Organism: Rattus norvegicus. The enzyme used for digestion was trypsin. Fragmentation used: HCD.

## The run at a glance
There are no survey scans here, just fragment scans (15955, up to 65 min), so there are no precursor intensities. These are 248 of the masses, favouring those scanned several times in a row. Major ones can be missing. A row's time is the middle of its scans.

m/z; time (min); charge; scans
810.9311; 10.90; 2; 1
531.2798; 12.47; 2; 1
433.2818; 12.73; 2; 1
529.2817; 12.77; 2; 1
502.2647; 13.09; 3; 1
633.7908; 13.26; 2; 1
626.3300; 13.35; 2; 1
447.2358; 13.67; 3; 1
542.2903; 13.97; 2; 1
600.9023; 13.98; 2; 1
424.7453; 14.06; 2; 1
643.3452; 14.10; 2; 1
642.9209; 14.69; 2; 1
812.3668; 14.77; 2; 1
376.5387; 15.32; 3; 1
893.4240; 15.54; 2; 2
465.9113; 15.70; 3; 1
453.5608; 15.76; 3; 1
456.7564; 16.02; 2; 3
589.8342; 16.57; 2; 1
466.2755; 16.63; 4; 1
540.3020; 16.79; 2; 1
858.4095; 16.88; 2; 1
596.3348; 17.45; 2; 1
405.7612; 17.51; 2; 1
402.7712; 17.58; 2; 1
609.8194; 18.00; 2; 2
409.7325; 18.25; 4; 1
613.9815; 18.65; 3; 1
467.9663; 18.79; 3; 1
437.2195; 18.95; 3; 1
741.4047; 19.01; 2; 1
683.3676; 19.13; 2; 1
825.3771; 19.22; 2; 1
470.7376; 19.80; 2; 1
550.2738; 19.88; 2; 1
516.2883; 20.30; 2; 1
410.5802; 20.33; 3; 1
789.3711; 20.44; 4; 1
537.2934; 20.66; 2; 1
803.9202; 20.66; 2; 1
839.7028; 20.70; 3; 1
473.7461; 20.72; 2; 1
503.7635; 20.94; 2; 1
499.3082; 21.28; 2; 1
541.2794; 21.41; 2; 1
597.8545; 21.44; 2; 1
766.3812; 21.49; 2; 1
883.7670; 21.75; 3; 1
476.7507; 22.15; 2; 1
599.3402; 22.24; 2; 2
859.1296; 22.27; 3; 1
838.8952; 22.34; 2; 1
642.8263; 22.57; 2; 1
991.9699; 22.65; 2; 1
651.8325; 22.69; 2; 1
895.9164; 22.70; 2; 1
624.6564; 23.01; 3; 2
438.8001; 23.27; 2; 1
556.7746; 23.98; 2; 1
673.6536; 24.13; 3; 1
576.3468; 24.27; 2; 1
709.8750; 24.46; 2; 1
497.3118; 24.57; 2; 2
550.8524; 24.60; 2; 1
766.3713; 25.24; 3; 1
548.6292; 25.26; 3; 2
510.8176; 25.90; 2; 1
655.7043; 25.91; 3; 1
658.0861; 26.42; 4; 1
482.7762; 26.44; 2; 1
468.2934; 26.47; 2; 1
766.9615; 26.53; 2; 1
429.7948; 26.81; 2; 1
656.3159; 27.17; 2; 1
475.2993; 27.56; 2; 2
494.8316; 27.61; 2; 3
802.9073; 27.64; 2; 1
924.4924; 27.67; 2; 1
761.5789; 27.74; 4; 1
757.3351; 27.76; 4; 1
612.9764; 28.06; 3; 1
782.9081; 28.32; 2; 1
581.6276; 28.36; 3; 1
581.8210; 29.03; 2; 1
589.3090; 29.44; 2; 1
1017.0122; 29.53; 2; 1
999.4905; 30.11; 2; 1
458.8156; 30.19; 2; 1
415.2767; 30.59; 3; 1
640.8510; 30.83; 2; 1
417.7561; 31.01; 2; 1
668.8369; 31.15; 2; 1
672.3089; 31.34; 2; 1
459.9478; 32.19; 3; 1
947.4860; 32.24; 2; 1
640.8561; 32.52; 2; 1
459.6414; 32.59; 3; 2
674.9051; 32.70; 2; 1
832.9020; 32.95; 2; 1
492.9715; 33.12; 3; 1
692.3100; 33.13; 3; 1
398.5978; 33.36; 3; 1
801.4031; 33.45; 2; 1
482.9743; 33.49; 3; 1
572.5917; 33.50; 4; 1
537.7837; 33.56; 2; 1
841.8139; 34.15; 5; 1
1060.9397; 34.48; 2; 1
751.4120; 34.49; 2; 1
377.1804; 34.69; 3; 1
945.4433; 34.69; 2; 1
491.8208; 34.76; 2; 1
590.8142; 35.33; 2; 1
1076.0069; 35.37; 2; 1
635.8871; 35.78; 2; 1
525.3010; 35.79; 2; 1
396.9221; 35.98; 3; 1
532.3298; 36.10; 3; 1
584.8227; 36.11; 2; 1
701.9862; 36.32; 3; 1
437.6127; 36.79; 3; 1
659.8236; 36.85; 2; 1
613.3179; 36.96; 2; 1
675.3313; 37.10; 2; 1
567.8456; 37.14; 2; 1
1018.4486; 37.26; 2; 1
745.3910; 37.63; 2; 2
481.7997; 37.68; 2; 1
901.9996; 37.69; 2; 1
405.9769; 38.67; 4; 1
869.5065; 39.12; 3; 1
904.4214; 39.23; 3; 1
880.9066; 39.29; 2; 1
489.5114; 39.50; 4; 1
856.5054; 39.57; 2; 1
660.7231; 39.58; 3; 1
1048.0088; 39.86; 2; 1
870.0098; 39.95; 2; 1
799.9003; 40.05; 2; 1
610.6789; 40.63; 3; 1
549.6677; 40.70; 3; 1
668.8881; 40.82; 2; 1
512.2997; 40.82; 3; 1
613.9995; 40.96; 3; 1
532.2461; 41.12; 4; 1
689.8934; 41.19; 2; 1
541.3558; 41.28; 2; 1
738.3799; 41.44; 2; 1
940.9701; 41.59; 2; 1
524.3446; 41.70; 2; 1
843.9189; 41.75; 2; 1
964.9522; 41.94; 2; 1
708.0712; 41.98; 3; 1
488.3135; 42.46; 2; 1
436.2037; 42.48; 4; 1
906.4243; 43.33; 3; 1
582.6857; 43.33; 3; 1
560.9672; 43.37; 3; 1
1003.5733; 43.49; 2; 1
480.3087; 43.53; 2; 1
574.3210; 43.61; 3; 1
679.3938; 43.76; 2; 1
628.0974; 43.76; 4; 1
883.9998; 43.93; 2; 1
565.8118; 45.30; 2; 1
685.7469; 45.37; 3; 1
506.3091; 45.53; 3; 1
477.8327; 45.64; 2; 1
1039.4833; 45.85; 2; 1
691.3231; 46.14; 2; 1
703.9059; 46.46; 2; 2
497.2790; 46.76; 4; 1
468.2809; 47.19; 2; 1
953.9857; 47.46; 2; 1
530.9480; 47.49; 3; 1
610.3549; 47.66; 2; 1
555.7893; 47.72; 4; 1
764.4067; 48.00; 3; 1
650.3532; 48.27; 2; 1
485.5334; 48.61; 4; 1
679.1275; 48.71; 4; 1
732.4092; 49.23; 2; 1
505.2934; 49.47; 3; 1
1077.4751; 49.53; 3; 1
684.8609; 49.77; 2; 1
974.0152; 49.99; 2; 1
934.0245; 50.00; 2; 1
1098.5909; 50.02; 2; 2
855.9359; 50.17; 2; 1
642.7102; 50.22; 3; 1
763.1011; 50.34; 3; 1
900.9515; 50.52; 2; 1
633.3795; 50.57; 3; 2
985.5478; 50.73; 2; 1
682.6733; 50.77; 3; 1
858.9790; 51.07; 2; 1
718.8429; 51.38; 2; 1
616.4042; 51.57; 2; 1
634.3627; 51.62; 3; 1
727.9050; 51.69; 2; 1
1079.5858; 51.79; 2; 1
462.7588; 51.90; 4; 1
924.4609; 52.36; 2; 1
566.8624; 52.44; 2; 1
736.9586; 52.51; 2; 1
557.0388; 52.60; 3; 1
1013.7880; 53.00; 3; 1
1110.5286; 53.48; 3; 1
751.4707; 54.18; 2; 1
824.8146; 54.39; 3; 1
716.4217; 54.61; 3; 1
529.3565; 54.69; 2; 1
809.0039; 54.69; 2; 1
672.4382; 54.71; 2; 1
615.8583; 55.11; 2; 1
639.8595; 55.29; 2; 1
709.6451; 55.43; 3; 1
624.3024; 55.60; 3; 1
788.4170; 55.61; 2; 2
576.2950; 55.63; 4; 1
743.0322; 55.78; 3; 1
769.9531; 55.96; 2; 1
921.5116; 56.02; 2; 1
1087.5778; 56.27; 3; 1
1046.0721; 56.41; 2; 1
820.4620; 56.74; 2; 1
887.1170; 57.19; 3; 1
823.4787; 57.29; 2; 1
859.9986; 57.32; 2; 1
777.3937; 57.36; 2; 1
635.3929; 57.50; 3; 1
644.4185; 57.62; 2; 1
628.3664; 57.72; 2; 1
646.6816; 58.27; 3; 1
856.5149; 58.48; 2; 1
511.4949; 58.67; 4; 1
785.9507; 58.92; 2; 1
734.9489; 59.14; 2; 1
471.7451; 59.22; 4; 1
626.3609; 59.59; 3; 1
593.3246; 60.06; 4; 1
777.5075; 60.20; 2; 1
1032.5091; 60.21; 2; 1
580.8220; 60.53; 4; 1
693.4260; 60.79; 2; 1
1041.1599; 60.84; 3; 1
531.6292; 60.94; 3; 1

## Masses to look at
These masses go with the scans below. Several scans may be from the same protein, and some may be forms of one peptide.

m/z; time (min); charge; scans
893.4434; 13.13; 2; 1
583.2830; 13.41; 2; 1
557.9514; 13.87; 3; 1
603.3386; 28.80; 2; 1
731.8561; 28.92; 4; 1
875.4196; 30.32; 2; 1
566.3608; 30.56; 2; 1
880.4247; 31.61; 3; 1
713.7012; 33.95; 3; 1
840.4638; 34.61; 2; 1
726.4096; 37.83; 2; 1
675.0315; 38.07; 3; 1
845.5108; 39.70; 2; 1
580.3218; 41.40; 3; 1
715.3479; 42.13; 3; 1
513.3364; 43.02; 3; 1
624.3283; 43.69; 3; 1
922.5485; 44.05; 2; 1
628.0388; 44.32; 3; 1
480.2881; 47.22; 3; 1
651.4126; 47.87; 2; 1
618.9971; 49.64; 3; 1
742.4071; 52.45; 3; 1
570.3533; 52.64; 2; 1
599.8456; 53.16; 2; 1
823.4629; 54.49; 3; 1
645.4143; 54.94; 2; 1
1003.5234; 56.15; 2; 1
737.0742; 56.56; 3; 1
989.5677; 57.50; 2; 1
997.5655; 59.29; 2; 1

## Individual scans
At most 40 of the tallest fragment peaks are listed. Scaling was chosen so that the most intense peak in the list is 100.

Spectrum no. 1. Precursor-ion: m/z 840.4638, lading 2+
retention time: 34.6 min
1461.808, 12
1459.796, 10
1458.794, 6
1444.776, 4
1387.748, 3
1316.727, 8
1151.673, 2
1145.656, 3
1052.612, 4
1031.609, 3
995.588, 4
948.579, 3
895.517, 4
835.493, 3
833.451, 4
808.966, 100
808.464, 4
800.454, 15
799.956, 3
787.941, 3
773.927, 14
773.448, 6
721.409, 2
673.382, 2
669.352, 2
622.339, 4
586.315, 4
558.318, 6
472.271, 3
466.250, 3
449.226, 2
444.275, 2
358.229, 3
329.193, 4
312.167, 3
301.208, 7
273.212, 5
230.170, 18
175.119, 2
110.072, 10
Proposed sequence: [+229.1629]-AGNNM[+15.9949]LLVGVHGPR (confidence 99%)
Fragment annotation: 110.072 (H immonium), 175.119 (y(1)), 230.170 (whole tag), 273.212 (a(1)), 301.208 (b(1)), 312.167 (y(3)-17), 329.193 (y(3)), 358.229 (b(2)), 444.275 (a(3)), 449.226 (y(4)-17), 466.250 (y(4)), 472.271 (b(3)), 558.318 (a(4)), 586.315 (b(4)), 622.339 (y(6)), 669.352 (b(5)-64), 721.409 (y(7)), 808.464 (precursor-64^2), 895.517 (b(7)-64)

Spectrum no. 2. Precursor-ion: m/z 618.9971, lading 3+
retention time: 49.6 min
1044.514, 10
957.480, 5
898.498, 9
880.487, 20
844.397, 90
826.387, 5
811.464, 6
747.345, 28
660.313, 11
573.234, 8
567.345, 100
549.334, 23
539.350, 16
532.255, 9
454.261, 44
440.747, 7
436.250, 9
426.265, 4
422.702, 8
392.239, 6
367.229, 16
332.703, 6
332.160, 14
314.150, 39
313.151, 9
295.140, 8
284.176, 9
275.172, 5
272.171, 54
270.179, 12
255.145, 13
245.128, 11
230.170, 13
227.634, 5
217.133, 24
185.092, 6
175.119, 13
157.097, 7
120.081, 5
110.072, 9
Proposed sequence: [+229.1629]-HSLPFSLPSQMEPR (confidence 99%)
Fragment annotation: 110.072 (H immonium), 120.081 (F immonium), 157.097 (int. PS-28), 175.119 (y(1)), 185.092 (int. PS), 217.133 (int. PF-28), 227.634 (b(2)^2), 230.170 (whole tag), 245.128 (int. PF), 255.145 (y(2)-17), 272.171 (y(2)), 275.172 (b(3)-18^2), 284.176 (b(3)^2), 295.140 (int. PSQ-18), 313.151 (int. PSQ), 314.150 (int. PFS-18), 332.160 (int. PFS), 332.703 (b(4)^2), 367.229 (b(1)), 422.702 (y(7)^2), 426.265 (a(2)), 436.250 (b(2)-18), 440.747 (b(6)-18^2), 454.261 (b(2)), 532.255 (y(4)), 539.350 (a(3)), 549.334 (b(3)-18), 567.345 (b(3)), 573.234 (int. PSQME), 660.313 (y(5)), 747.345 (y(6)), 811.464 (b(5)), 826.387 (y(7)-18), 844.397 (y(7)), 880.487 (b(6)-18), 898.498 (b(6)), 957.480 (y(8)), 1044.514 (y(9))

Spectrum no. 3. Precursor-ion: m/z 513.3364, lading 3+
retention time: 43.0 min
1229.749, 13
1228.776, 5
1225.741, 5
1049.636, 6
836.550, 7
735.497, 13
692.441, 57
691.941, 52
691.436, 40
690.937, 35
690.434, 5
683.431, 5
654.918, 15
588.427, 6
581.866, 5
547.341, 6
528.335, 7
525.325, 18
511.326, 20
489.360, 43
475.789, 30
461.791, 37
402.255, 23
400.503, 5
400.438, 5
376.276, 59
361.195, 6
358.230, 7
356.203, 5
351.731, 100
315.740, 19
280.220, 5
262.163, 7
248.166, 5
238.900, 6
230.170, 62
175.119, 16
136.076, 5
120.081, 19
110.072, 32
Proposed sequence: [+229.1629]-K[+229.1629]DTFVLK[+229.1629] (confidence 99%)
Fragment annotation: 120.081 (F immonium), 230.170 (whole tag), 351.731 (b(2)^2), 376.276 (y(1)), 402.255 (b(3)^2), 475.789 (b(4)^2), 489.360 (y(2)), 525.325 (b(5)^2), 581.866 (b(6)^2), 588.427 (y(3)), 735.497 (y(4)), 836.550 (y(5)), 1049.636 (b(5))

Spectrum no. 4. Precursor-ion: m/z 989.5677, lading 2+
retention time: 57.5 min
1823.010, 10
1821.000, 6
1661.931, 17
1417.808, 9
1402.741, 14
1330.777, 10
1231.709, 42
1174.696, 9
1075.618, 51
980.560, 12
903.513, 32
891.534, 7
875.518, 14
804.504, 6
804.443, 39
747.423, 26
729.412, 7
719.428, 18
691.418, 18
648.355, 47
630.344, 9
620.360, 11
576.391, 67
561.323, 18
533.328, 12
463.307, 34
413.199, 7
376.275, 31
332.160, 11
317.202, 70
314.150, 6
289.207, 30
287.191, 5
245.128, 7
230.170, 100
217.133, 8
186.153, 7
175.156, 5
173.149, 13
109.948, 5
Proposed sequence: [+229.1629]-SPFSVGVSPSLDLSK[+229.1629] (confidence 99%)
Fragment annotation: 217.133 (int. PF-28), 230.170 (whole tag), 245.128 (int. PF), 289.207 (a(1)), 314.150 (int. PFS-18), 317.202 (b(1)), 332.160 (int. PFS), 376.275 (y(1)), 463.307 (y(2)), 533.328 (a(3)), 561.323 (b(3)), 576.391 (y(3)), 620.360 (a(4)), 630.344 (b(4)-18), 648.355 (b(4)), 691.418 (y(4)), 719.428 (a(5)), 729.412 (b(5)-18), 747.423 (b(5)), 804.443 (b(6)), 804.504 (y(5)), 875.518 (a(7)), 891.534 (y(6)), 903.513 (b(7)), 980.560 (precursor-18^2), 1075.618 (y(8)), 1174.696 (y(9)), 1231.709 (y(10)), 1330.777 (y(11)), 1402.741 (b(12)), 1417.808 (y(12)), 1661.931 (y(14))

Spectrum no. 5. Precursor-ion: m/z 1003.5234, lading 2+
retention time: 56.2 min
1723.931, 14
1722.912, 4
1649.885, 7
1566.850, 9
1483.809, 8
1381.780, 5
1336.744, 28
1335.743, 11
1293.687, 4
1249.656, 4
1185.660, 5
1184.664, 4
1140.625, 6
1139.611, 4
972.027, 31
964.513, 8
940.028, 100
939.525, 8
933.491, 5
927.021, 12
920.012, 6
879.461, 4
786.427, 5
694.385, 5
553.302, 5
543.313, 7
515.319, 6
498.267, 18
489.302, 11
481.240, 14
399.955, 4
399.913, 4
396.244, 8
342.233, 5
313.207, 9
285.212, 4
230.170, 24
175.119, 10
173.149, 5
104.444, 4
Proposed sequence: [+229.1629]-M[+15.9949]M[+15.9949]FPVFLGQPVPPER (confidence 90%)
Fragment annotation: 175.119 (y(1)), 230.170 (whole tag), 481.240 (y(4)-17), 498.267 (y(4)), 694.385 (y(6)), 879.461 (y(8)), 1139.611 (y(10)), 1335.743 (y(12))

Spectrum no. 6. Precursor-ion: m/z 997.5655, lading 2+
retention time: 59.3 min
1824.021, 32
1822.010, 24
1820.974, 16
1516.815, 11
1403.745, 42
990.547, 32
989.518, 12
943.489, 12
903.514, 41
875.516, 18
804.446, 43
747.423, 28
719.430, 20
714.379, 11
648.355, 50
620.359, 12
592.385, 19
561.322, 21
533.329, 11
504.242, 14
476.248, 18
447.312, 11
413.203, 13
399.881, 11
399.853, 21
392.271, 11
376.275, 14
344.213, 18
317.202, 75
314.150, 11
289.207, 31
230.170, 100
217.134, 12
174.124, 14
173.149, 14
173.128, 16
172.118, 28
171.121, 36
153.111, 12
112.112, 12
Proposed sequence: no peptide assigned

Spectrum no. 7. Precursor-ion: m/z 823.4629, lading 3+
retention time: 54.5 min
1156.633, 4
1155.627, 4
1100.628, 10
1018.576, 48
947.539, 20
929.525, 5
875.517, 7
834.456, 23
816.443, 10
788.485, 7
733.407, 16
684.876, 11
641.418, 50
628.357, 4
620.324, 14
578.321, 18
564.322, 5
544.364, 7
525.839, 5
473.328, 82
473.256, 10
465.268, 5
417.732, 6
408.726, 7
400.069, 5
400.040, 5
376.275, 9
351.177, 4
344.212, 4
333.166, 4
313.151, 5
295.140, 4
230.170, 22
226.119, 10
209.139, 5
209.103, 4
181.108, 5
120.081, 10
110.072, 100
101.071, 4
Proposed sequence: [+229.1629]-NEFITLAHVNPQSFPAPK[+229.1629] (confidence 99%)
Fragment annotation: 101.071 (Q immonium), 110.072 (H immonium), 120.081 (F immonium), 181.108 (int. AH-28), 209.103 (int. AH), 226.119 (int. PQ), 230.170 (whole tag), 295.140 (int. PQS-18), 313.151 (int. PQS), 344.212 (b(1)), 351.177 (int. HVN), 376.275 (y(1)), 473.256 (b(2)), 473.328 (y(2)), 544.364 (y(3)), 578.321 (b(8)^2), 620.324 (b(3)), 641.418 (y(4)), 684.876 (b(10)^2), 733.407 (b(4)), 788.485 (y(5)), 816.443 (b(5)-18), 834.456 (b(5)), 875.517 (y(6)), 929.525 (b(6)-18), 947.539 (b(6)), 1018.576 (b(7)), 1100.628 (y(8)), 1155.627 (b(8)), 1156.633 (b(8) 13C)

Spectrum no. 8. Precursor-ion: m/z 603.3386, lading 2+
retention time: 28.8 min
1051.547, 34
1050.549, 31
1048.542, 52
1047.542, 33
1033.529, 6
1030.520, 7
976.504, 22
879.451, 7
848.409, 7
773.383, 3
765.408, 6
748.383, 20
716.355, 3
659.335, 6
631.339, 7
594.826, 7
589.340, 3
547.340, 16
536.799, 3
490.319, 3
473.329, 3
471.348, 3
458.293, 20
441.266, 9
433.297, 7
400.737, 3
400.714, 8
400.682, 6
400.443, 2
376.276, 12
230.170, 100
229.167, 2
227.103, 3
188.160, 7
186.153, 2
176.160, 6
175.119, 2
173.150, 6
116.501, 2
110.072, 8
Proposed sequence: [+229.1629]-PNW[+31.9898]GGGK[+229.1629] (confidence 90%)
Fragment annotation: 230.170 (whole tag), 376.276 (y(1)), 433.297 (y(2)), 441.266 (b(2)), 490.319 (y(3)), 547.340 (y(4)), 594.826 (precursor-17^2), 631.339 (a(3)), 659.335 (b(3)), 716.355 (b(4)), 748.383 (y(5)-17), 765.408 (y(5)), 773.383 (b(5)), 879.451 (y(6))

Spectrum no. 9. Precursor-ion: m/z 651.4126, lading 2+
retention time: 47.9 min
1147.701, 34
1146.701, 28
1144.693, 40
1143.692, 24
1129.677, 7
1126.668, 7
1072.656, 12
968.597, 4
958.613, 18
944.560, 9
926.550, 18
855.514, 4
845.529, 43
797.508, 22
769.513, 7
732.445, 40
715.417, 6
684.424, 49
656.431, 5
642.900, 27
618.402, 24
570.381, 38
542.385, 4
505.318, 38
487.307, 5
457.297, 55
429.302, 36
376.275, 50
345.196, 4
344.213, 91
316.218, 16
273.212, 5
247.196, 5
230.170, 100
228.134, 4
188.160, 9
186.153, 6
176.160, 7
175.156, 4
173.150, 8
Proposed sequence: [+229.1629]-NIINLEK[+229.1629] (confidence 80%) / [+229.1629]-NILNIEK[+229.1629] (confidence 20%)
The I/L forms fit the peaks equally well.
Fragment annotation (top candidate): 228.134 (int. IN), 230.170 (whole tag), 316.218 (a(1)), 344.213 (b(1)), 376.275 (y(1)), 429.302 (a(2)), 457.297 (b(2)), 487.307 (y(2)-18), 505.318 (y(2)), 542.385 (a(3)), 570.381 (b(3)), 618.402 (y(3)), 642.900 (precursor-17^2), 656.431 (a(4)), 684.424 (b(4)), 715.417 (y(4)-17), 732.445 (y(4)), 769.513 (a(5)), 797.508 (b(5)), 845.529 (y(5)), 926.550 (b(6)), 958.613 (y(6))

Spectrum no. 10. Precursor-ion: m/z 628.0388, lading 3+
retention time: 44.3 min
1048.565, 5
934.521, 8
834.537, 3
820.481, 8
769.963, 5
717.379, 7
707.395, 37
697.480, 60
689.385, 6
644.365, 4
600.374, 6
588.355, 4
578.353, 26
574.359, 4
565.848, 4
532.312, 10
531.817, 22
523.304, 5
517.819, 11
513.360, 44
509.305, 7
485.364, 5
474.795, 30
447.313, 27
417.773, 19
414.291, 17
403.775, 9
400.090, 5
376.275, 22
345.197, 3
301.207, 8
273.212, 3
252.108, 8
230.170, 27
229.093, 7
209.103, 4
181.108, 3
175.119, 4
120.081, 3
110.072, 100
Proposed sequence: [+229.1629]-ALVIAHNNIEMAK[+229.1629] (confidence 99%)
Fragment annotation: 110.072 (H immonium), 181.108 (int. AH-28), 209.103 (int. AH), 229.093 (int. NN), 230.170 (whole tag), 252.108 (int. HN), 273.212 (a(1)), 301.207 (b(1)), 345.197 (y(4)-18^2), 376.275 (y(1)), 414.291 (b(2)), 417.773 (b(6)^2), 447.313 (y(2)), 474.795 (b(7)^2), 485.364 (a(3)), 513.360 (b(3)), 523.304 (b(8)-17^2), 531.817 (b(8)^2), 578.353 (y(3)), 588.355 (b(9)^2), 644.365 (b(10)-17^2), 689.385 (y(4)-18), 697.480 (b(5)), 707.395 (y(4)), 820.481 (y(5)), 834.537 (b(6)), 934.521 (y(6)), 1048.565 (y(7))

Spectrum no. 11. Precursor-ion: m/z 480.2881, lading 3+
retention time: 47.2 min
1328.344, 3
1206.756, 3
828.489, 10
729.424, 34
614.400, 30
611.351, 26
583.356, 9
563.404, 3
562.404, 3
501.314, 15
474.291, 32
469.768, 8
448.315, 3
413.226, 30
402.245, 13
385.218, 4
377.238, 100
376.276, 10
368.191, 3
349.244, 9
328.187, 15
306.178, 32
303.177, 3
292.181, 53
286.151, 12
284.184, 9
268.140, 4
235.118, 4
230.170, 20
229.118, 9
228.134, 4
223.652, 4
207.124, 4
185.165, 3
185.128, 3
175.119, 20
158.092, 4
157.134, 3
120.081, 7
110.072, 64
Proposed sequence: [+229.1629]-FPHVDLVVQR (confidence 90%)
Fragment annotation: 110.072 (H immonium), 120.081 (F immonium), 158.092 (y(1)-17), 175.119 (y(1)), 207.124 (int. PH-28), 228.134 (int. VQ), 229.118 (int. DL), 230.170 (whole tag), 235.118 (int. PH), 286.151 (y(2)-17), 303.177 (y(2)), 306.178 (b(3)^2), 328.187 (int. VDL), 349.244 (a(1)), 377.238 (b(1)), 385.218 (y(3)-17), 402.245 (y(3)), 413.226 (b(5)^2), 469.768 (b(6)^2), 474.291 (b(2)), 501.314 (y(4)), 583.356 (a(3)), 611.351 (b(3)), 614.400 (y(5)), 729.424 (y(6)), 828.489 (y(7))

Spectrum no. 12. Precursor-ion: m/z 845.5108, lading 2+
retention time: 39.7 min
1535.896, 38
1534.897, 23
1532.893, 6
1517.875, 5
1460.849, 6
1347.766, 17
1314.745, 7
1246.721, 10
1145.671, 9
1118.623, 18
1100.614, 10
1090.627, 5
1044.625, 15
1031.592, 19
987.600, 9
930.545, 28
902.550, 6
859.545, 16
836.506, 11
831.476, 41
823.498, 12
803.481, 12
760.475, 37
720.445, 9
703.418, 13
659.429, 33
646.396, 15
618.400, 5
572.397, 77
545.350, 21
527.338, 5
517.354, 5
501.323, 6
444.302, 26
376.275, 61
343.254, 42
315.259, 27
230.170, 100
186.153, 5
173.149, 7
Proposed sequence: [+229.1629]-LTTTGQVTSPVK[+229.1629] (confidence 99%)
Fragment annotation: 230.170 (whole tag), 315.259 (a(1)), 343.254 (b(1)), 376.275 (y(1)), 444.302 (b(2)), 517.354 (a(3)), 527.338 (b(3)-18), 545.350 (b(3)), 572.397 (y(3)), 618.400 (a(4)), 646.396 (b(4)), 659.429 (y(4)), 703.418 (b(5)), 760.475 (y(5)), 803.481 (a(6)), 831.476 (b(6)), 836.506 (precursor-18^2), 859.545 (y(6)), 902.550 (a(7)), 930.545 (b(7)), 987.600 (y(7)), 1031.592 (b(8)), 1044.625 (y(8)), 1090.627 (a(9)), 1100.614 (b(9)-18), 1118.623 (b(9)), 1145.671 (y(9)), 1246.721 (y(10)), 1314.745 (b(11)), 1347.766 (y(11))

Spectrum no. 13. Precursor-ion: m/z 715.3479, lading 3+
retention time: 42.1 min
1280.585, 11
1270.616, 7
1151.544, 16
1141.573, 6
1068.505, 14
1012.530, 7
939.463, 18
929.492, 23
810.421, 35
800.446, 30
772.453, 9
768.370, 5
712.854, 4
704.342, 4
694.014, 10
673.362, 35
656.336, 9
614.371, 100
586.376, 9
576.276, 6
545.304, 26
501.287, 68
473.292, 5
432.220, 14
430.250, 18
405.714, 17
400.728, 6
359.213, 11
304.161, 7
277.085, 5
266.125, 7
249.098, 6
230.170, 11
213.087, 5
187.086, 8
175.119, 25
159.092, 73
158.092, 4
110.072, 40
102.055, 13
Proposed sequence: [+229.1629]-EAALWEM[+15.9949]EEHQLQER (confidence 99%)
Fragment annotation: 102.055 (E immonium), 110.072 (H immonium), 158.092 (y(1)-17), 159.092 (W immonium), 175.119 (y(1)), 230.170 (whole tag), 266.125 (int. HQ), 277.085 (int. EM[+15.9949]), 304.161 (y(2)), 359.213 (b(1)), 405.714 (y(6)^2), 430.250 (b(2)), 432.220 (y(3)), 473.292 (a(3)), 501.287 (b(3)), 545.304 (y(4)), 586.376 (a(4)), 614.371 (b(4)), 656.336 (y(5)-17), 673.362 (y(5)), 694.014 (precursor-64^3), 772.453 (a(5)), 800.446 (b(5)), 810.421 (y(6)), 929.492 (b(6)), 939.463 (y(7)), 1012.530 (b(7)-64), 1068.505 (y(8)), 1141.573 (b(8)-64), 1151.544 (y(9)-64), 1270.616 (b(9)-64), 1280.585 (y(10)-64)

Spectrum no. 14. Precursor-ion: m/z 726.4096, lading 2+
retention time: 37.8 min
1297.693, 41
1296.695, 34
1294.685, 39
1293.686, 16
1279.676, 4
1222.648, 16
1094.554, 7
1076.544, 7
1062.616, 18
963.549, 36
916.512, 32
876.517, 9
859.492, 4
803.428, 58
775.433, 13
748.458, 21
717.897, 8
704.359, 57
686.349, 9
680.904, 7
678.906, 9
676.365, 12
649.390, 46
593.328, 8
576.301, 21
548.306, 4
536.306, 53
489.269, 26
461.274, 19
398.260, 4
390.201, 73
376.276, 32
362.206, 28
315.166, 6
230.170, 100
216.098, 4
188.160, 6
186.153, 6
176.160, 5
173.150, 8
Proposed sequence: [+229.1629]-C[+57.0215]VSQVIC[+57.0215]K[+229.1629] (confidence 99%)
Fragment annotation: 216.098 (int. SQ), 230.170 (whole tag), 315.166 (int. VSQ), 362.206 (a(1)), 376.276 (y(1)), 390.201 (b(1)), 461.274 (a(2)), 489.269 (b(2)), 536.306 (y(2)), 548.306 (a(3)), 576.301 (b(3)), 649.390 (y(3)), 676.365 (a(4)), 686.349 (b(4)-18), 704.359 (b(4)), 717.897 (precursor-17^2), 748.458 (y(4)), 775.433 (a(5)), 803.428 (b(5)), 859.492 (y(5)-17), 876.517 (y(5)), 916.512 (b(6)), 963.549 (y(6)), 1062.616 (y(7)), 1076.544 (b(7))

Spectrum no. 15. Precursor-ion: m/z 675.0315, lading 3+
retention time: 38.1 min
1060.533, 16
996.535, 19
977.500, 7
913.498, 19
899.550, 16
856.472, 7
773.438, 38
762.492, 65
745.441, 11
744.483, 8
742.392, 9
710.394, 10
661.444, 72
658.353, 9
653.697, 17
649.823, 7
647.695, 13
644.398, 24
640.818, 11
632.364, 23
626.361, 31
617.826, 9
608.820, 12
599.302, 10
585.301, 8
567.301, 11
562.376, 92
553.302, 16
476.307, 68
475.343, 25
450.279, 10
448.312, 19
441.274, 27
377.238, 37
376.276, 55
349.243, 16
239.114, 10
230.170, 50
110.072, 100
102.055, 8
Proposed sequence: [+229.1629]-FVPAEM[+15.9949]GM[+15.9949]HTVSVK[+229.1629] (confidence 99%)
Fragment annotation: 102.055 (E immonium), 110.072 (H immonium), 230.170 (whole tag), 239.114 (int. HT), 349.243 (a(1)), 376.276 (y(1)), 377.238 (b(1)), 441.274 (y(6)-18^2), 448.312 (a(2)), 450.279 (y(6)^2), 475.343 (y(2)), 476.307 (b(2)), 562.376 (y(3)), 644.398 (b(4)), 653.697 (precursor-64^3), 661.444 (y(4)), 744.483 (y(5)-18), 745.441 (a(5)), 762.492 (y(5)), 773.438 (b(5)), 856.472 (b(6)-64), 899.550 (y(6)), 913.498 (b(7)-64), 977.500 (b(7)), 1060.533 (b(8)-64)

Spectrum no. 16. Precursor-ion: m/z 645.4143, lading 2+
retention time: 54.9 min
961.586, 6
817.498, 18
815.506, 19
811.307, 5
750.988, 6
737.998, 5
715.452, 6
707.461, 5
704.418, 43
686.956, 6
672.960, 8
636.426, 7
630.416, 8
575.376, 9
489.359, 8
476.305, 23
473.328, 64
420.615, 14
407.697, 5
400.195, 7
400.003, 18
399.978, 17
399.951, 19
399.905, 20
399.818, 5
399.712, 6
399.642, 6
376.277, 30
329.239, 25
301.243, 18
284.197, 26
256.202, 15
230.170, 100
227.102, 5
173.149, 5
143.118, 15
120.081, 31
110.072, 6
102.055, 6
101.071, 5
Proposed sequence: [+229.1629]-VFVEIPK[+229.1629] (confidence 99%)
Fragment annotation: 102.055 (E immonium), 120.081 (F immonium), 230.170 (whole tag), 301.243 (a(1)), 329.239 (b(1)), 376.277 (y(1)), 473.328 (y(2)), 476.305 (b(2)), 575.376 (b(3)), 704.418 (b(4)), 715.452 (y(4)), 817.498 (b(5)), 961.586 (y(6))

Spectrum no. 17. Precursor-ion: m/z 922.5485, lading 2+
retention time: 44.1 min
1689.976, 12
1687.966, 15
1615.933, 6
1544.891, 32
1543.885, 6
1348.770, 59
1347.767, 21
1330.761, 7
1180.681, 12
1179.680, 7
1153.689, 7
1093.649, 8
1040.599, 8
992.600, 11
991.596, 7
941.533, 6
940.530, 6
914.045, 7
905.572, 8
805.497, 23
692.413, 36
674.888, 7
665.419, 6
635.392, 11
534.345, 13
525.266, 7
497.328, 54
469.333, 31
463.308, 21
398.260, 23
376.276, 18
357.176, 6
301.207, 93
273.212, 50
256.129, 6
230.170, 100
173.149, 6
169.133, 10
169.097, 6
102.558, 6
Proposed sequence: [+229.1629]-APVPASTSVLGTASK[+229.1629] (confidence 99%)
Fragment annotation: 169.097 (int. PA), 230.170 (whole tag), 256.129 (int. PAS), 273.212 (a(1)), 301.207 (b(1)), 357.176 (int. PAST), 376.276 (y(1)), 398.260 (b(2)), 463.308 (y(2)), 469.333 (a(3)), 497.328 (b(3)), 534.345 (y(3)), 635.392 (y(4)), 665.419 (b(5)), 692.413 (y(5)), 805.497 (y(6)), 940.530 (b(8)), 941.533 (b(8) 13C), 991.596 (y(8)), 1179.680 (y(10)), 1347.767 (y(12)), 1543.885 (y(14))

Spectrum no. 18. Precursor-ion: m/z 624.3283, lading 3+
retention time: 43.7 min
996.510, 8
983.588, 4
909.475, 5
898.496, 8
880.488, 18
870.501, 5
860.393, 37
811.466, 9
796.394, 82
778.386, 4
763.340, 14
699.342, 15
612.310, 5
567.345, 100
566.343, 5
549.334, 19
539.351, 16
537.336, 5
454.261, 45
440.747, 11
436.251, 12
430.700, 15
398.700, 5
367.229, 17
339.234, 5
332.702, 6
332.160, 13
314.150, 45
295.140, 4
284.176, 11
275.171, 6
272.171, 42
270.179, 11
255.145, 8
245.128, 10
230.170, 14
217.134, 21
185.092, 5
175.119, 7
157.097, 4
Compared with scan 2, the neutral mass is about 15.99 Da heavier. Recurring here: scan 2's b(2), b(3), b(3)^2, b(4)^2, b(5), b(6), y(1) and y(2). Shifted by that mass, divided by the ion's charge: scan 2's y(6) to 763.340, y(7) to 860.393, y(7)^2 to 430.700.
Proposed sequence: [+229.1629]-HSLPFSLPSQM[+15.9949]EPR (confidence 99%)
Fragment annotation: 157.097 (int. PS-28), 175.119 (y(1)), 185.092 (int. PS), 217.134 (int. PF-28), 230.170 (whole tag), 245.128 (int. PF), 255.145 (y(2)-17), 272.171 (y(2)), 275.171 (b(3)-18^2), 284.176 (b(3)^2), 314.150 (int. PFS-18), 332.160 (int. PFS), 332.702 (b(4)^2), 339.234 (a(1)), 367.229 (b(1)), 398.700 (y(7)-64^2), 430.700 (y(7)^2), 436.251 (b(2)-18), 440.747 (b(6)-18^2), 454.261 (b(2)), 539.351 (a(3)), 549.334 (b(3)-18), 567.345 (b(3)), 612.310 (y(5)-64), 699.342 (y(6)-64), 763.340 (y(6)), 796.394 (y(7)-64), 811.466 (b(5)), 860.393 (y(7)), 870.501 (a(6)), 880.488 (b(6)-18), 898.496 (b(6)), 909.475 (y(8)-64), 996.510 (y(9)-64)

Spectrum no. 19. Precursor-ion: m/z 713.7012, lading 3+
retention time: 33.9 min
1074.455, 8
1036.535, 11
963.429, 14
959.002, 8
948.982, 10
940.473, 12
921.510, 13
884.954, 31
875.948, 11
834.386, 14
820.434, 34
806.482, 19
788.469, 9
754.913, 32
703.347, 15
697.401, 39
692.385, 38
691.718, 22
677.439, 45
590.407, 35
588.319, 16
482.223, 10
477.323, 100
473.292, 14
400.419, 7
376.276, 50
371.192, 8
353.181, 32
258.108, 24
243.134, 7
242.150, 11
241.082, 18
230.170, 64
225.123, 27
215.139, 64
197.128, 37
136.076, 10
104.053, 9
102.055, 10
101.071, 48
Proposed sequence: ELQEMDK[+229.1629]DDESLTK[+229.1629] (confidence 99%)
Fragment annotation: 101.071 (Q immonium), 102.055 (a(1)), 104.053 (M immonium), 215.139 (a(2)), 225.123 (b(2)-18), 230.170 (whole tag), 242.150 (int. LQ), 243.134 (b(2)), 258.108 (int. QE), 353.181 (b(3)-18), 371.192 (b(3)), 376.276 (y(1)), 473.292 (int. DK[+229.1629]), 477.323 (y(2)), 482.223 (b(4)-18), 588.319 (int. DK[+229.1629]D), 590.407 (y(3)), 677.439 (y(4)), 697.401 (y(8)^2), 703.347 (int. DK[+229.1629]DD), 754.913 (y(9)^2), 788.469 (y(5)-18), 806.482 (y(5)), 820.434 (y(10)^2), 875.948 (y(11)-18^2), 884.954 (y(11)^2), 921.510 (y(6)), 940.473 (y(12)-17^2), 948.982 (y(12)^2), 1036.535 (y(7))

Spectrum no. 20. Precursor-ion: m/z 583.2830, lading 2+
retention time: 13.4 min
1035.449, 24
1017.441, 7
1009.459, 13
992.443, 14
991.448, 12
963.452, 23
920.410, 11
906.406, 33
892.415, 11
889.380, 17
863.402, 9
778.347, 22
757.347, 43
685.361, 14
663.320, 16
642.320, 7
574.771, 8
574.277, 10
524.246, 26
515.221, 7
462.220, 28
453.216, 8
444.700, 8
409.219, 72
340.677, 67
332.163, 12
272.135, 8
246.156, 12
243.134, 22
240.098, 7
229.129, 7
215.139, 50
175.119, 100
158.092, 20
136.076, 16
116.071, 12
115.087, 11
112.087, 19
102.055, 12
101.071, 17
Proposed sequence: LEQDRDYAR (confidence 99%)
Fragment annotation: 101.071 (Q immonium), 102.055 (E immonium), 112.087 (R-17 immonium), 136.076 (Y immonium), 158.092 (y(1)-17), 175.119 (y(1)), 215.139 (a(2)), 229.129 (y(2)-17), 243.134 (b(2)), 246.156 (y(2)), 272.135 (int. DR), 332.163 (y(5)-17^2), 340.677 (y(5)^2), 409.219 (y(3)), 453.216 (y(7)-18^2), 462.220 (y(7)^2), 515.221 (int. QDRD), 524.246 (y(4)), 574.277 (precursor-18^2), 574.771 (precursor-17^2), 642.320 (b(5)), 663.320 (y(5)-17), 757.347 (b(6)), 778.347 (y(6)-17), 892.415 (a(7)), 906.406 (y(7)-17), 920.410 (b(7)), 963.452 (a(8)), 991.448 (b(8)), 992.443 (b(8) 13C), 1035.449 (y(8)-17)

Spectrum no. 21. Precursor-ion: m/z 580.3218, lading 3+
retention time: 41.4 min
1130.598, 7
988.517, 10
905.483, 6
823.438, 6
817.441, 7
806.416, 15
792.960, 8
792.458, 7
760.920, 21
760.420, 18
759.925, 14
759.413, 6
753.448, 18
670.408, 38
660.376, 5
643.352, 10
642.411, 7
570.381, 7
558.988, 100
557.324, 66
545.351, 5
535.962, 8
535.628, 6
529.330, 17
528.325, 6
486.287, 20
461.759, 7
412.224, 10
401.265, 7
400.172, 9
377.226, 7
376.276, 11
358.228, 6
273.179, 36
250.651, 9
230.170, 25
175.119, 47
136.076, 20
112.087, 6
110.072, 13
Proposed sequence: [+229.1629]-GAAGALM[+15.9949]VYDITRR (confidence 99%)
Fragment annotation: 112.087 (R-17 immonium), 136.076 (Y immonium), 175.119 (y(1)), 230.170 (whole tag), 273.179 (y(4)^2), 358.228 (b(2)), 412.224 (y(6)^2), 461.759 (y(7)^2), 486.287 (b(4)), 528.325 (y(4)-17), 529.330 (a(5)), 545.351 (y(4)), 557.324 (b(5)), 558.988 (precursor-64^3), 642.411 (a(6)), 643.352 (y(5)-17), 660.376 (y(5)), 670.408 (b(6)), 753.448 (b(7)-64), 806.416 (y(6)-17), 817.441 (b(7)), 823.438 (y(6)), 905.483 (y(7)-17), 1130.598 (b(10)-64)

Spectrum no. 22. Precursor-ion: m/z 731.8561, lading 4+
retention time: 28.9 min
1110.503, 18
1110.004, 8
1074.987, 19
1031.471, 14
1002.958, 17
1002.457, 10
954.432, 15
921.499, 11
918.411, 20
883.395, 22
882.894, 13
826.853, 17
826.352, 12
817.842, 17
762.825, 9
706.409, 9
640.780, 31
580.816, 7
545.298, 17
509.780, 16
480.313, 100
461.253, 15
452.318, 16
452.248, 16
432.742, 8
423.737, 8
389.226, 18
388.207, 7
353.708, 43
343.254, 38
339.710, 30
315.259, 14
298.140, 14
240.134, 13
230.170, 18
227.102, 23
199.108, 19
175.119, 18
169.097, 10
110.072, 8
Proposed sequence: [+229.1629]-IHPEASGPAAIQQDSC[+57.0215]EESEVRER (confidence 99%)
Fragment annotation: 110.072 (H immonium), 169.097 (int. PA), 175.119 (y(1)), 199.108 (int. PE-28), 227.102 (int. PE), 230.170 (whole tag), 240.134 (int. PAA), 298.140 (int. PEA), 315.259 (a(1)), 343.254 (b(1)), 353.708 (b(4)^2), 388.207 (y(6)^2), 389.226 (b(5)^2), 423.737 (b(6)-18^2), 432.742 (b(6)^2), 452.248 (b(7)-18^2), 452.318 (a(2)), 461.253 (b(7)^2), 480.313 (b(2)), 509.780 (b(8)^2), 545.298 (b(9)^2), 580.816 (b(10)^2), 640.780 (y(10)^2), 706.409 (b(4)), 817.842 (y(13)-17^2), 826.352 (y(13)^2), 826.853 (y(13)^2 13C), 882.894 (y(14)^2), 883.395 (y(14)^2 13C), 918.411 (y(15)^2), 921.499 (b(7)), 1002.457 (y(17)^2), 1002.958 (y(17)^2 13C), 1110.004 (y(20)^2), 1110.503 (b(19)-17^2)

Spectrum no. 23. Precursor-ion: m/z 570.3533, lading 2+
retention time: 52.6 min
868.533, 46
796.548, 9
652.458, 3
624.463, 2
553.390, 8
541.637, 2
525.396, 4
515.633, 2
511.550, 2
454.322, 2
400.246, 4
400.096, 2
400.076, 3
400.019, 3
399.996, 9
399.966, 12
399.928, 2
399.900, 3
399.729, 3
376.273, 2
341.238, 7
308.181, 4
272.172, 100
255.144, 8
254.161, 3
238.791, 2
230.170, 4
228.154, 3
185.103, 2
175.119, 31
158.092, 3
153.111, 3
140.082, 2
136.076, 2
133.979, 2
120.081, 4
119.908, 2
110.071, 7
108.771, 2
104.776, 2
Proposed sequence: no confident match

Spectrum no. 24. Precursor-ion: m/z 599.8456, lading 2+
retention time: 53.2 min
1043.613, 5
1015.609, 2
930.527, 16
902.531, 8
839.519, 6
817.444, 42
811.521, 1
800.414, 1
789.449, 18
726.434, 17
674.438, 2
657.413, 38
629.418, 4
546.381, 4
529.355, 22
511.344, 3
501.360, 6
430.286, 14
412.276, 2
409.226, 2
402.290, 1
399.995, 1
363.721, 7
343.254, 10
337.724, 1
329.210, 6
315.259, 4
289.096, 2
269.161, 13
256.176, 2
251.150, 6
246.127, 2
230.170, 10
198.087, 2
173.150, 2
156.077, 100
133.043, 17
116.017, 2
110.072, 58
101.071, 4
Proposed sequence: [+229.1629]-LSVQC[+57.0215]LLH (confidence 99%)
Fragment annotation: 101.071 (Q immonium), 110.072 (H immonium), 133.043 (C(cam) immonium), 156.077 (y(1)), 230.170 (whole tag), 251.150 (y(2)-18), 269.161 (y(2)), 289.096 (int. QC[+57.0215]), 315.259 (a(1)), 343.254 (b(1)), 402.290 (a(2)), 412.276 (b(2)-18), 430.286 (b(2)), 501.360 (a(3)), 511.344 (b(3)-18), 529.355 (b(3)), 629.418 (a(4)), 657.413 (b(4)), 789.449 (a(5)), 800.414 (b(5)-17), 817.444 (b(5)), 902.531 (a(6)), 930.527 (b(6)), 1043.613 (b(7))

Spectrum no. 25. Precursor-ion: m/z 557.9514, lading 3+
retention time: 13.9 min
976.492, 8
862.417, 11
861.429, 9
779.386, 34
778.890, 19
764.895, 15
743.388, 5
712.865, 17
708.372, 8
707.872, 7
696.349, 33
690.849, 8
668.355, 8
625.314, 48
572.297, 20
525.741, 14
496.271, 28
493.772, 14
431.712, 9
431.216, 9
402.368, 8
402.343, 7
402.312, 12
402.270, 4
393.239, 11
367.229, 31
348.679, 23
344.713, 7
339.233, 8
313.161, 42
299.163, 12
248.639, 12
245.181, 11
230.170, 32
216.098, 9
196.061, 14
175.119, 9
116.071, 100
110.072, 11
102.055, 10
Proposed sequence: [+229.1629]-HEEAPGHRPTTNP (confidence 99%)
Fragment annotation: 102.055 (E immonium), 110.072 (H immonium), 116.071 (y(1)), 216.098 (int. TN), 230.170 (whole tag), 248.639 (b(2)^2), 313.161 (b(3)^2), 339.233 (a(1)), 348.679 (b(4)^2), 367.229 (b(1)), 431.216 (y(8)-18^2), 431.712 (y(8)-17^2), 496.271 (b(2)), 572.297 (b(8)^2), 625.314 (b(3)), 668.355 (a(4)), 696.349 (b(4)), 712.865 (b(11)-18^2), 778.890 (b(12)^2), 779.386 (b(12)^2 13C), 861.429 (y(8)-18), 862.417 (y(8)-17), 976.492 (y(9))

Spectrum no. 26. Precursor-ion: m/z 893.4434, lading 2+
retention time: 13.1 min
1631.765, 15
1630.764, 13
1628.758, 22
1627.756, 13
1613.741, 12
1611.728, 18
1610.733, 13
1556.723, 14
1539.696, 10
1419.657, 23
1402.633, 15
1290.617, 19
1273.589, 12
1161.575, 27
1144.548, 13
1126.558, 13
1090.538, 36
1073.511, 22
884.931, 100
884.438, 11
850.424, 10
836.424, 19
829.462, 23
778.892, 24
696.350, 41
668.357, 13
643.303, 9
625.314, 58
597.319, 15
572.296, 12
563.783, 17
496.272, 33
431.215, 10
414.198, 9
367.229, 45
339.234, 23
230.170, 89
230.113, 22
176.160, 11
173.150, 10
Relative to scan 25, this peptide measures about 114.04 Da heavier. Shared peaks include that scan's b(1), b(2), b(3), b(4), b(8)^2 and b(12)^2. Moved by the same mass: that scan's y(1) to 230.113 (y(2) here), y(9) to 1090.538 (y(10) here).
Proposed sequence: [+229.1629]-HEEAPGHRPTTNPN (confidence 99%)
Fragment annotation: 230.113 (y(2)), 230.170 (whole tag), 339.234 (a(1)), 367.229 (b(1)), 414.198 (int. PTTN), 496.272 (b(2)), 563.783 (b(8)-17^2), 572.296 (b(8)^2), 597.319 (a(3)), 625.314 (b(3)), 643.303 (y(6)), 668.357 (a(4)), 696.350 (b(4)), 778.892 (b(12)^2), 850.424 (b(6)), 884.438 (precursor-18^2), 884.931 (precursor-17^2), 1073.511 (y(10)-17), 1090.538 (y(10)), 1126.558 (b(8)-17), 1144.548 (y(11)-17), 1161.575 (y(11)), 1273.589 (y(12)-17), 1290.617 (y(12)), 1402.633 (y(13)-17), 1419.657 (y(13))

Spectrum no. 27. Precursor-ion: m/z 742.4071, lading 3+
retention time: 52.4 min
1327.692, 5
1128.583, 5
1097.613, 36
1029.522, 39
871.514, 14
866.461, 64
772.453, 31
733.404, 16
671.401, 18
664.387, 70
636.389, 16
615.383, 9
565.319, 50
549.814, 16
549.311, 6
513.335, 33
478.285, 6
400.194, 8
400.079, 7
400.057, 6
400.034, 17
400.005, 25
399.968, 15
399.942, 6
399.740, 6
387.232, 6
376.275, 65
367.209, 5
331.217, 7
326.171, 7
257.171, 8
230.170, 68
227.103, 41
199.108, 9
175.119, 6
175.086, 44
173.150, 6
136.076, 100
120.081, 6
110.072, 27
Proposed sequence: [+229.1629]-TFSVW[+15.9949]YVPEVTGTHK[+229.1629] (confidence 90%)
Fragment annotation: 110.072 (H immonium), 120.081 (F immonium), 136.076 (Y immonium), 199.108 (int. PE-28), 227.103 (int. PE), 230.170 (whole tag), 257.171 (y(2)^2), 326.171 (int. VPE), 331.217 (b(1)), 376.275 (y(1)), 478.285 (b(2)), 513.335 (y(2)), 549.311 (y(8)^2), 565.319 (b(3)), 636.389 (a(4)), 664.387 (b(4)), 671.401 (y(4)), 772.453 (y(5)), 866.461 (b(5)), 871.514 (y(6)), 1029.522 (b(6)), 1097.613 (y(8)), 1128.583 (b(7))

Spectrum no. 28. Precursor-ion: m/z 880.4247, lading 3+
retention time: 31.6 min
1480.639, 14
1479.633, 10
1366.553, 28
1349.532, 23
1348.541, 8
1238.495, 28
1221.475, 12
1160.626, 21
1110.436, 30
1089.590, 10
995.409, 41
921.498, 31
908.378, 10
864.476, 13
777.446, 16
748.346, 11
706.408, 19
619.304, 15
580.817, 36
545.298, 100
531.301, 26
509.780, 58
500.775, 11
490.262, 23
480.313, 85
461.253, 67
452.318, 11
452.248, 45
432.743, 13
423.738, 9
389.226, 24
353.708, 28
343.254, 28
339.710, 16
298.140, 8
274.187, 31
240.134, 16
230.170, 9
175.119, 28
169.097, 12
Against scan 22, this peptide measures about 285.14 Da lighter. The peaks in common include scan 22's b(5)^2, b(6)^2, b(7), b(7)^2, b(8)^2, b(9)^2, b(10)^2 and y(1).
Proposed sequence: [+229.1629]-IHPEASGPAAIQQDSC[+57.0215]EESEVR (confidence 99%)
Fragment annotation: 169.097 (int. PA), 175.119 (y(1)), 230.170 (whole tag), 240.134 (int. PAA), 274.187 (y(2)), 298.140 (int. PEA), 343.254 (b(1)), 353.708 (b(4)^2), 389.226 (b(5)^2), 423.738 (b(6)-18^2), 432.743 (b(6)^2), 452.248 (b(7)-18^2), 452.318 (a(2)), 461.253 (b(7)^2), 480.313 (b(2)), 490.262 (y(4)), 500.775 (b(8)-18^2), 509.780 (b(8)^2), 545.298 (b(9)^2), 580.817 (b(10)^2), 619.304 (y(5)), 706.408 (b(4)), 748.346 (y(6)), 777.446 (b(5)), 864.476 (b(6)), 908.378 (y(7)), 921.498 (b(7)), 995.409 (y(8)), 1089.590 (b(9)), 1110.436 (y(9)), 1160.626 (b(10)), 1221.475 (y(10)-17), 1238.495 (y(10)), 1348.541 (y(11)-18), 1349.532 (y(11)-17), 1366.553 (y(11)), 1479.633 (y(12)), 1480.639 (y(12) 13C)

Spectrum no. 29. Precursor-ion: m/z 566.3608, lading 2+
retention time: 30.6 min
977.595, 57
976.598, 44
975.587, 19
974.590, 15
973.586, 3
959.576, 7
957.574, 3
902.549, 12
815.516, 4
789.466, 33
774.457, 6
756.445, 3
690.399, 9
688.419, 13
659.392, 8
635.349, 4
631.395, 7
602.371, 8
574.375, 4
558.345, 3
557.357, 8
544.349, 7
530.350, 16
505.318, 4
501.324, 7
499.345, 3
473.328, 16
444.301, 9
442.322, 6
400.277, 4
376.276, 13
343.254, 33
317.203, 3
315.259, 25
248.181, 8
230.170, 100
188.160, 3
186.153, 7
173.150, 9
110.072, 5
Proposed sequence: [+229.1629]-LTGTGPK[+229.1629] (confidence 99%)
Fragment annotation: 230.170 (whole tag), 315.259 (a(1)), 343.254 (b(1)), 376.276 (y(1)), 444.301 (b(2)), 473.328 (y(2)), 501.324 (b(3)), 530.350 (y(3)), 557.357 (precursor-18^2), 574.375 (a(4)), 602.371 (b(4)), 631.395 (y(4)), 659.392 (b(5)), 688.419 (y(5)), 756.445 (b(6)), 789.466 (y(6))

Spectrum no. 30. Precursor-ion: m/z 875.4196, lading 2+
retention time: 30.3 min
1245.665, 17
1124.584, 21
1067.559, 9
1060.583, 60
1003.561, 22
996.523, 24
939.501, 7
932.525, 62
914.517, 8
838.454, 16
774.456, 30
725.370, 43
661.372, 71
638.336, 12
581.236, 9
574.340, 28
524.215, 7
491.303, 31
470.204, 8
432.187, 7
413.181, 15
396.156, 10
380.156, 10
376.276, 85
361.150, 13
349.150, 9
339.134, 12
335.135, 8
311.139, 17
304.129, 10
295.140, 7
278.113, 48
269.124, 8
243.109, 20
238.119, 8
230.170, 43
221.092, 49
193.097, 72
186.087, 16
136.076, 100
Proposed sequence: GYGYGQGAGTLSM[+15.9949]DK[+229.1629] (confidence 99%)
Fragment annotation: 136.076 (Y immonium), 186.087 (int. GQ), 193.097 (a(2)), 221.092 (b(2)), 230.170 (whole tag), 243.109 (int. GQG), 278.113 (b(3)), 349.150 (int. YGQ), 376.276 (y(1)), 491.303 (y(2)), 574.340 (y(3)-64), 638.336 (y(3)), 661.372 (y(4)-64), 725.370 (y(4)), 774.456 (y(5)-64), 838.454 (y(5)), 932.525 (y(7)-64), 939.501 (y(6)), 996.523 (y(7)), 1003.561 (y(8)-64), 1060.583 (y(9)-64), 1067.559 (y(8)), 1124.584 (y(9)), 1245.665 (y(11)-64)

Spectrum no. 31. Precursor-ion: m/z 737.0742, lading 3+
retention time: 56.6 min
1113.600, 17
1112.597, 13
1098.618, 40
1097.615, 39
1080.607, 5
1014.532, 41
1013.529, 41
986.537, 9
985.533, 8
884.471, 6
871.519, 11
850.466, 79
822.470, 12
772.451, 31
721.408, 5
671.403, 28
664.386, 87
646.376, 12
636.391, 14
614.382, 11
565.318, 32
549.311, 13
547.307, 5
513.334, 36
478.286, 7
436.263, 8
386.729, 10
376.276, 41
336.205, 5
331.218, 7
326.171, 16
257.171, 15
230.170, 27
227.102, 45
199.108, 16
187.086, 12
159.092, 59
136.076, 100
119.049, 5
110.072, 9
Against scan 27, the neutral mass is about 16.00 Da lighter. The peaks in common include scan 27's y(1), y(2), y(2)^2, y(4), y(5), y(6), y(8) and y(8)^2. Shifted by that mass: that scan's b(5) to 850.466, b(6) to 1013.529, b(7) to 1112.597.
Proposed sequence: [+229.1629]-TFSVWYVPEVTGTHK[+229.1629] (confidence 99%)
Fragment annotation: 110.072 (H immonium), 136.076 (Y immonium), 159.092 (W immonium), 199.108 (int. PE-28), 227.102 (int. PE), 230.170 (whole tag), 257.171 (y(2)^2), 326.171 (int. VPE), 331.218 (b(1)), 336.205 (y(4)^2), 376.276 (y(1)), 386.729 (y(5)^2), 436.263 (y(6)^2), 478.286 (b(2)), 513.334 (y(2)), 547.307 (b(3)-18), 549.311 (y(8)^2), 565.318 (b(3)), 614.382 (y(3)), 636.391 (a(4)), 646.376 (b(4)-18), 664.386 (b(4)), 671.403 (y(4)), 772.451 (y(5)), 822.470 (a(5)), 850.466 (b(5)), 871.519 (y(6)), 985.533 (a(6)), 986.537 (a(6) 13C), 1013.529 (b(6)), 1014.532 (b(6) 13C), 1097.615 (y(8)), 1098.618 (y(8) 13C), 1112.597 (b(7)), 1113.600 (b(7) 13C)

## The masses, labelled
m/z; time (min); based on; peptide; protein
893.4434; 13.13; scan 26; [+229.1629]-HEEAPGHRPTTNPN; Csrp1
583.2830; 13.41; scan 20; LEQDRDYAR; Stk10
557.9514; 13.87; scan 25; [+229.1629]-HEEAPGHRPTTNP; Csrp1
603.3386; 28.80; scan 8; [+229.1629]-PNW[+31.9898]GGGK[+229.1629]; Csrp1
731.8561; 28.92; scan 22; [+229.1629]-IHPEASGPAAIQQDSC[+57.0215]EESEVRER; Niban1
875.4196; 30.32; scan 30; GYGYGQGAGTLSM[+15.9949]DK[+229.1629]; Csrp1
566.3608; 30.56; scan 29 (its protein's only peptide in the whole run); [+229.1629]-LTGTGPK[+229.1629]; Camsap1 (rests on one peptide)
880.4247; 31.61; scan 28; [+229.1629]-IHPEASGPAAIQQDSC[+57.0215]EESEVR; Niban1
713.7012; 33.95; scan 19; ELQEMDK[+229.1629]DDESLTK[+229.1629]; Arhgdib
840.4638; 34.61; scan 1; [+229.1629]-AGNNM[+15.9949]LLVGVHGPR; Flna
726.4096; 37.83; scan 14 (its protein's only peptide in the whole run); [+229.1629]-C[+57.0215]VSQVIC[+57.0215]K[+229.1629]; Cr1l (rests on one peptide)
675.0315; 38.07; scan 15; [+229.1629]-FVPAEM[+15.9949]GM[+15.9949]HTVSVK[+229.1629]; Flna
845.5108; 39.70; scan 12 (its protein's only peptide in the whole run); [+229.1629]-LTTTGQVTSPVK[+229.1629]; Lig3 (rests on one peptide)
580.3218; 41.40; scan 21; [+229.1629]-GAAGALM[+15.9949]VYDITRR; Rab14
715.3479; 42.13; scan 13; [+229.1629]-EAALWEM[+15.9949]EEHQLQER; Stk10
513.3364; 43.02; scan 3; [+229.1629]-K[+229.1629]DTFVLK[+229.1629]; Arhgdib
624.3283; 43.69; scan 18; [+229.1629]-HSLPFSLPSQM[+15.9949]EPR; Cbl
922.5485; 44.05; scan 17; [+229.1629]-APVPASTSVLGTASK[+229.1629]; Cbl
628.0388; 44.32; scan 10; [+229.1629]-ALVIAHNNIEMAK[+229.1629]; Cbl
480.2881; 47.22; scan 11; [+229.1629]-FPHVDLVVQR; Niban1
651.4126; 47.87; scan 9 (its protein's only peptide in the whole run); [+229.1629]-NIINLEK[+229.1629] (I or L uncertain); Extl2 (rests on one peptide)
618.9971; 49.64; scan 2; [+229.1629]-HSLPFSLPSQMEPR; Cbl
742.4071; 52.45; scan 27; [+229.1629]-TFSVW[+15.9949]YVPEVTGTHK[+229.1629]; Flna
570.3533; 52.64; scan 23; unknown; -
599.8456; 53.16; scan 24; [+229.1629]-LSVQC[+57.0215]LLH; Gstt3
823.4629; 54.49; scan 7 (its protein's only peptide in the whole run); [+229.1629]-NEFITLAHVNPQSFPAPK[+229.1629]; Papola (rests on one peptide)
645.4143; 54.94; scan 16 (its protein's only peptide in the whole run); [+229.1629]-VFVEIPK[+229.1629]; Gzf1 (rests on one peptide)
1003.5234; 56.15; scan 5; [+229.1629]-M[+15.9949]M[+15.9949]FPVFLGQPVPPER; Gstt3
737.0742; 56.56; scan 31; [+229.1629]-TFSVWYVPEVTGTHK[+229.1629]; Flna
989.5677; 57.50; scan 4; [+229.1629]-SPFSVGVSPSLDLSK[+229.1629]; Flna
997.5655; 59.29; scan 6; unknown; -

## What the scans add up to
- Scans 1, 4, 15, 27 and 31: 4 peptides of Filamin A (Flna, A0A8I5ZV49). These scans cover residues 341-355, 959-973, 2202-2215 and 2585-2598 of its 2647 residues.
- Scans 2, 10, 17 and 18: 3 peptides of E3 ubiquitin-protein ligase CBL (Cbl, A0A8I6G3R2). These scans cover residues 506-520, 617-630 and 885-897 of its 914 residues.
- Scans 3 and 19: 2 peptides of Rho GDP dissociation inhibitor beta (Arhgdib, A0A8I5ZXI2). These scans cover residues 76-89 and 138-144 of its 243 residues.
- Scans 5 and 24: 2 peptides of glutathione transferase (Gstt3, A0A8I6GKZ0). These scans cover residues 175-189 and 291-298 of its 298 residues.
- Scans 8, 25, 26 and 30: 4 peptides of Cysteine and glycine-rich protein 1 (Csrp1, P47875). These scans cover residues 2-8, 70-84 and 92-105 of its 193 residues.
- Scans 11, 22 and 28: 3 peptides of Protein Niban 1 (Niban1, Q9ESN0). These scans cover residues 428-437 and 754-777 of its 937 residues.
- Scans 13 and 20: 2 peptides of Serine/threonine-protein kinase 10 (Stk10, E9PTG8). These scans cover residues 644-652 and 740-754 of its 967 residues.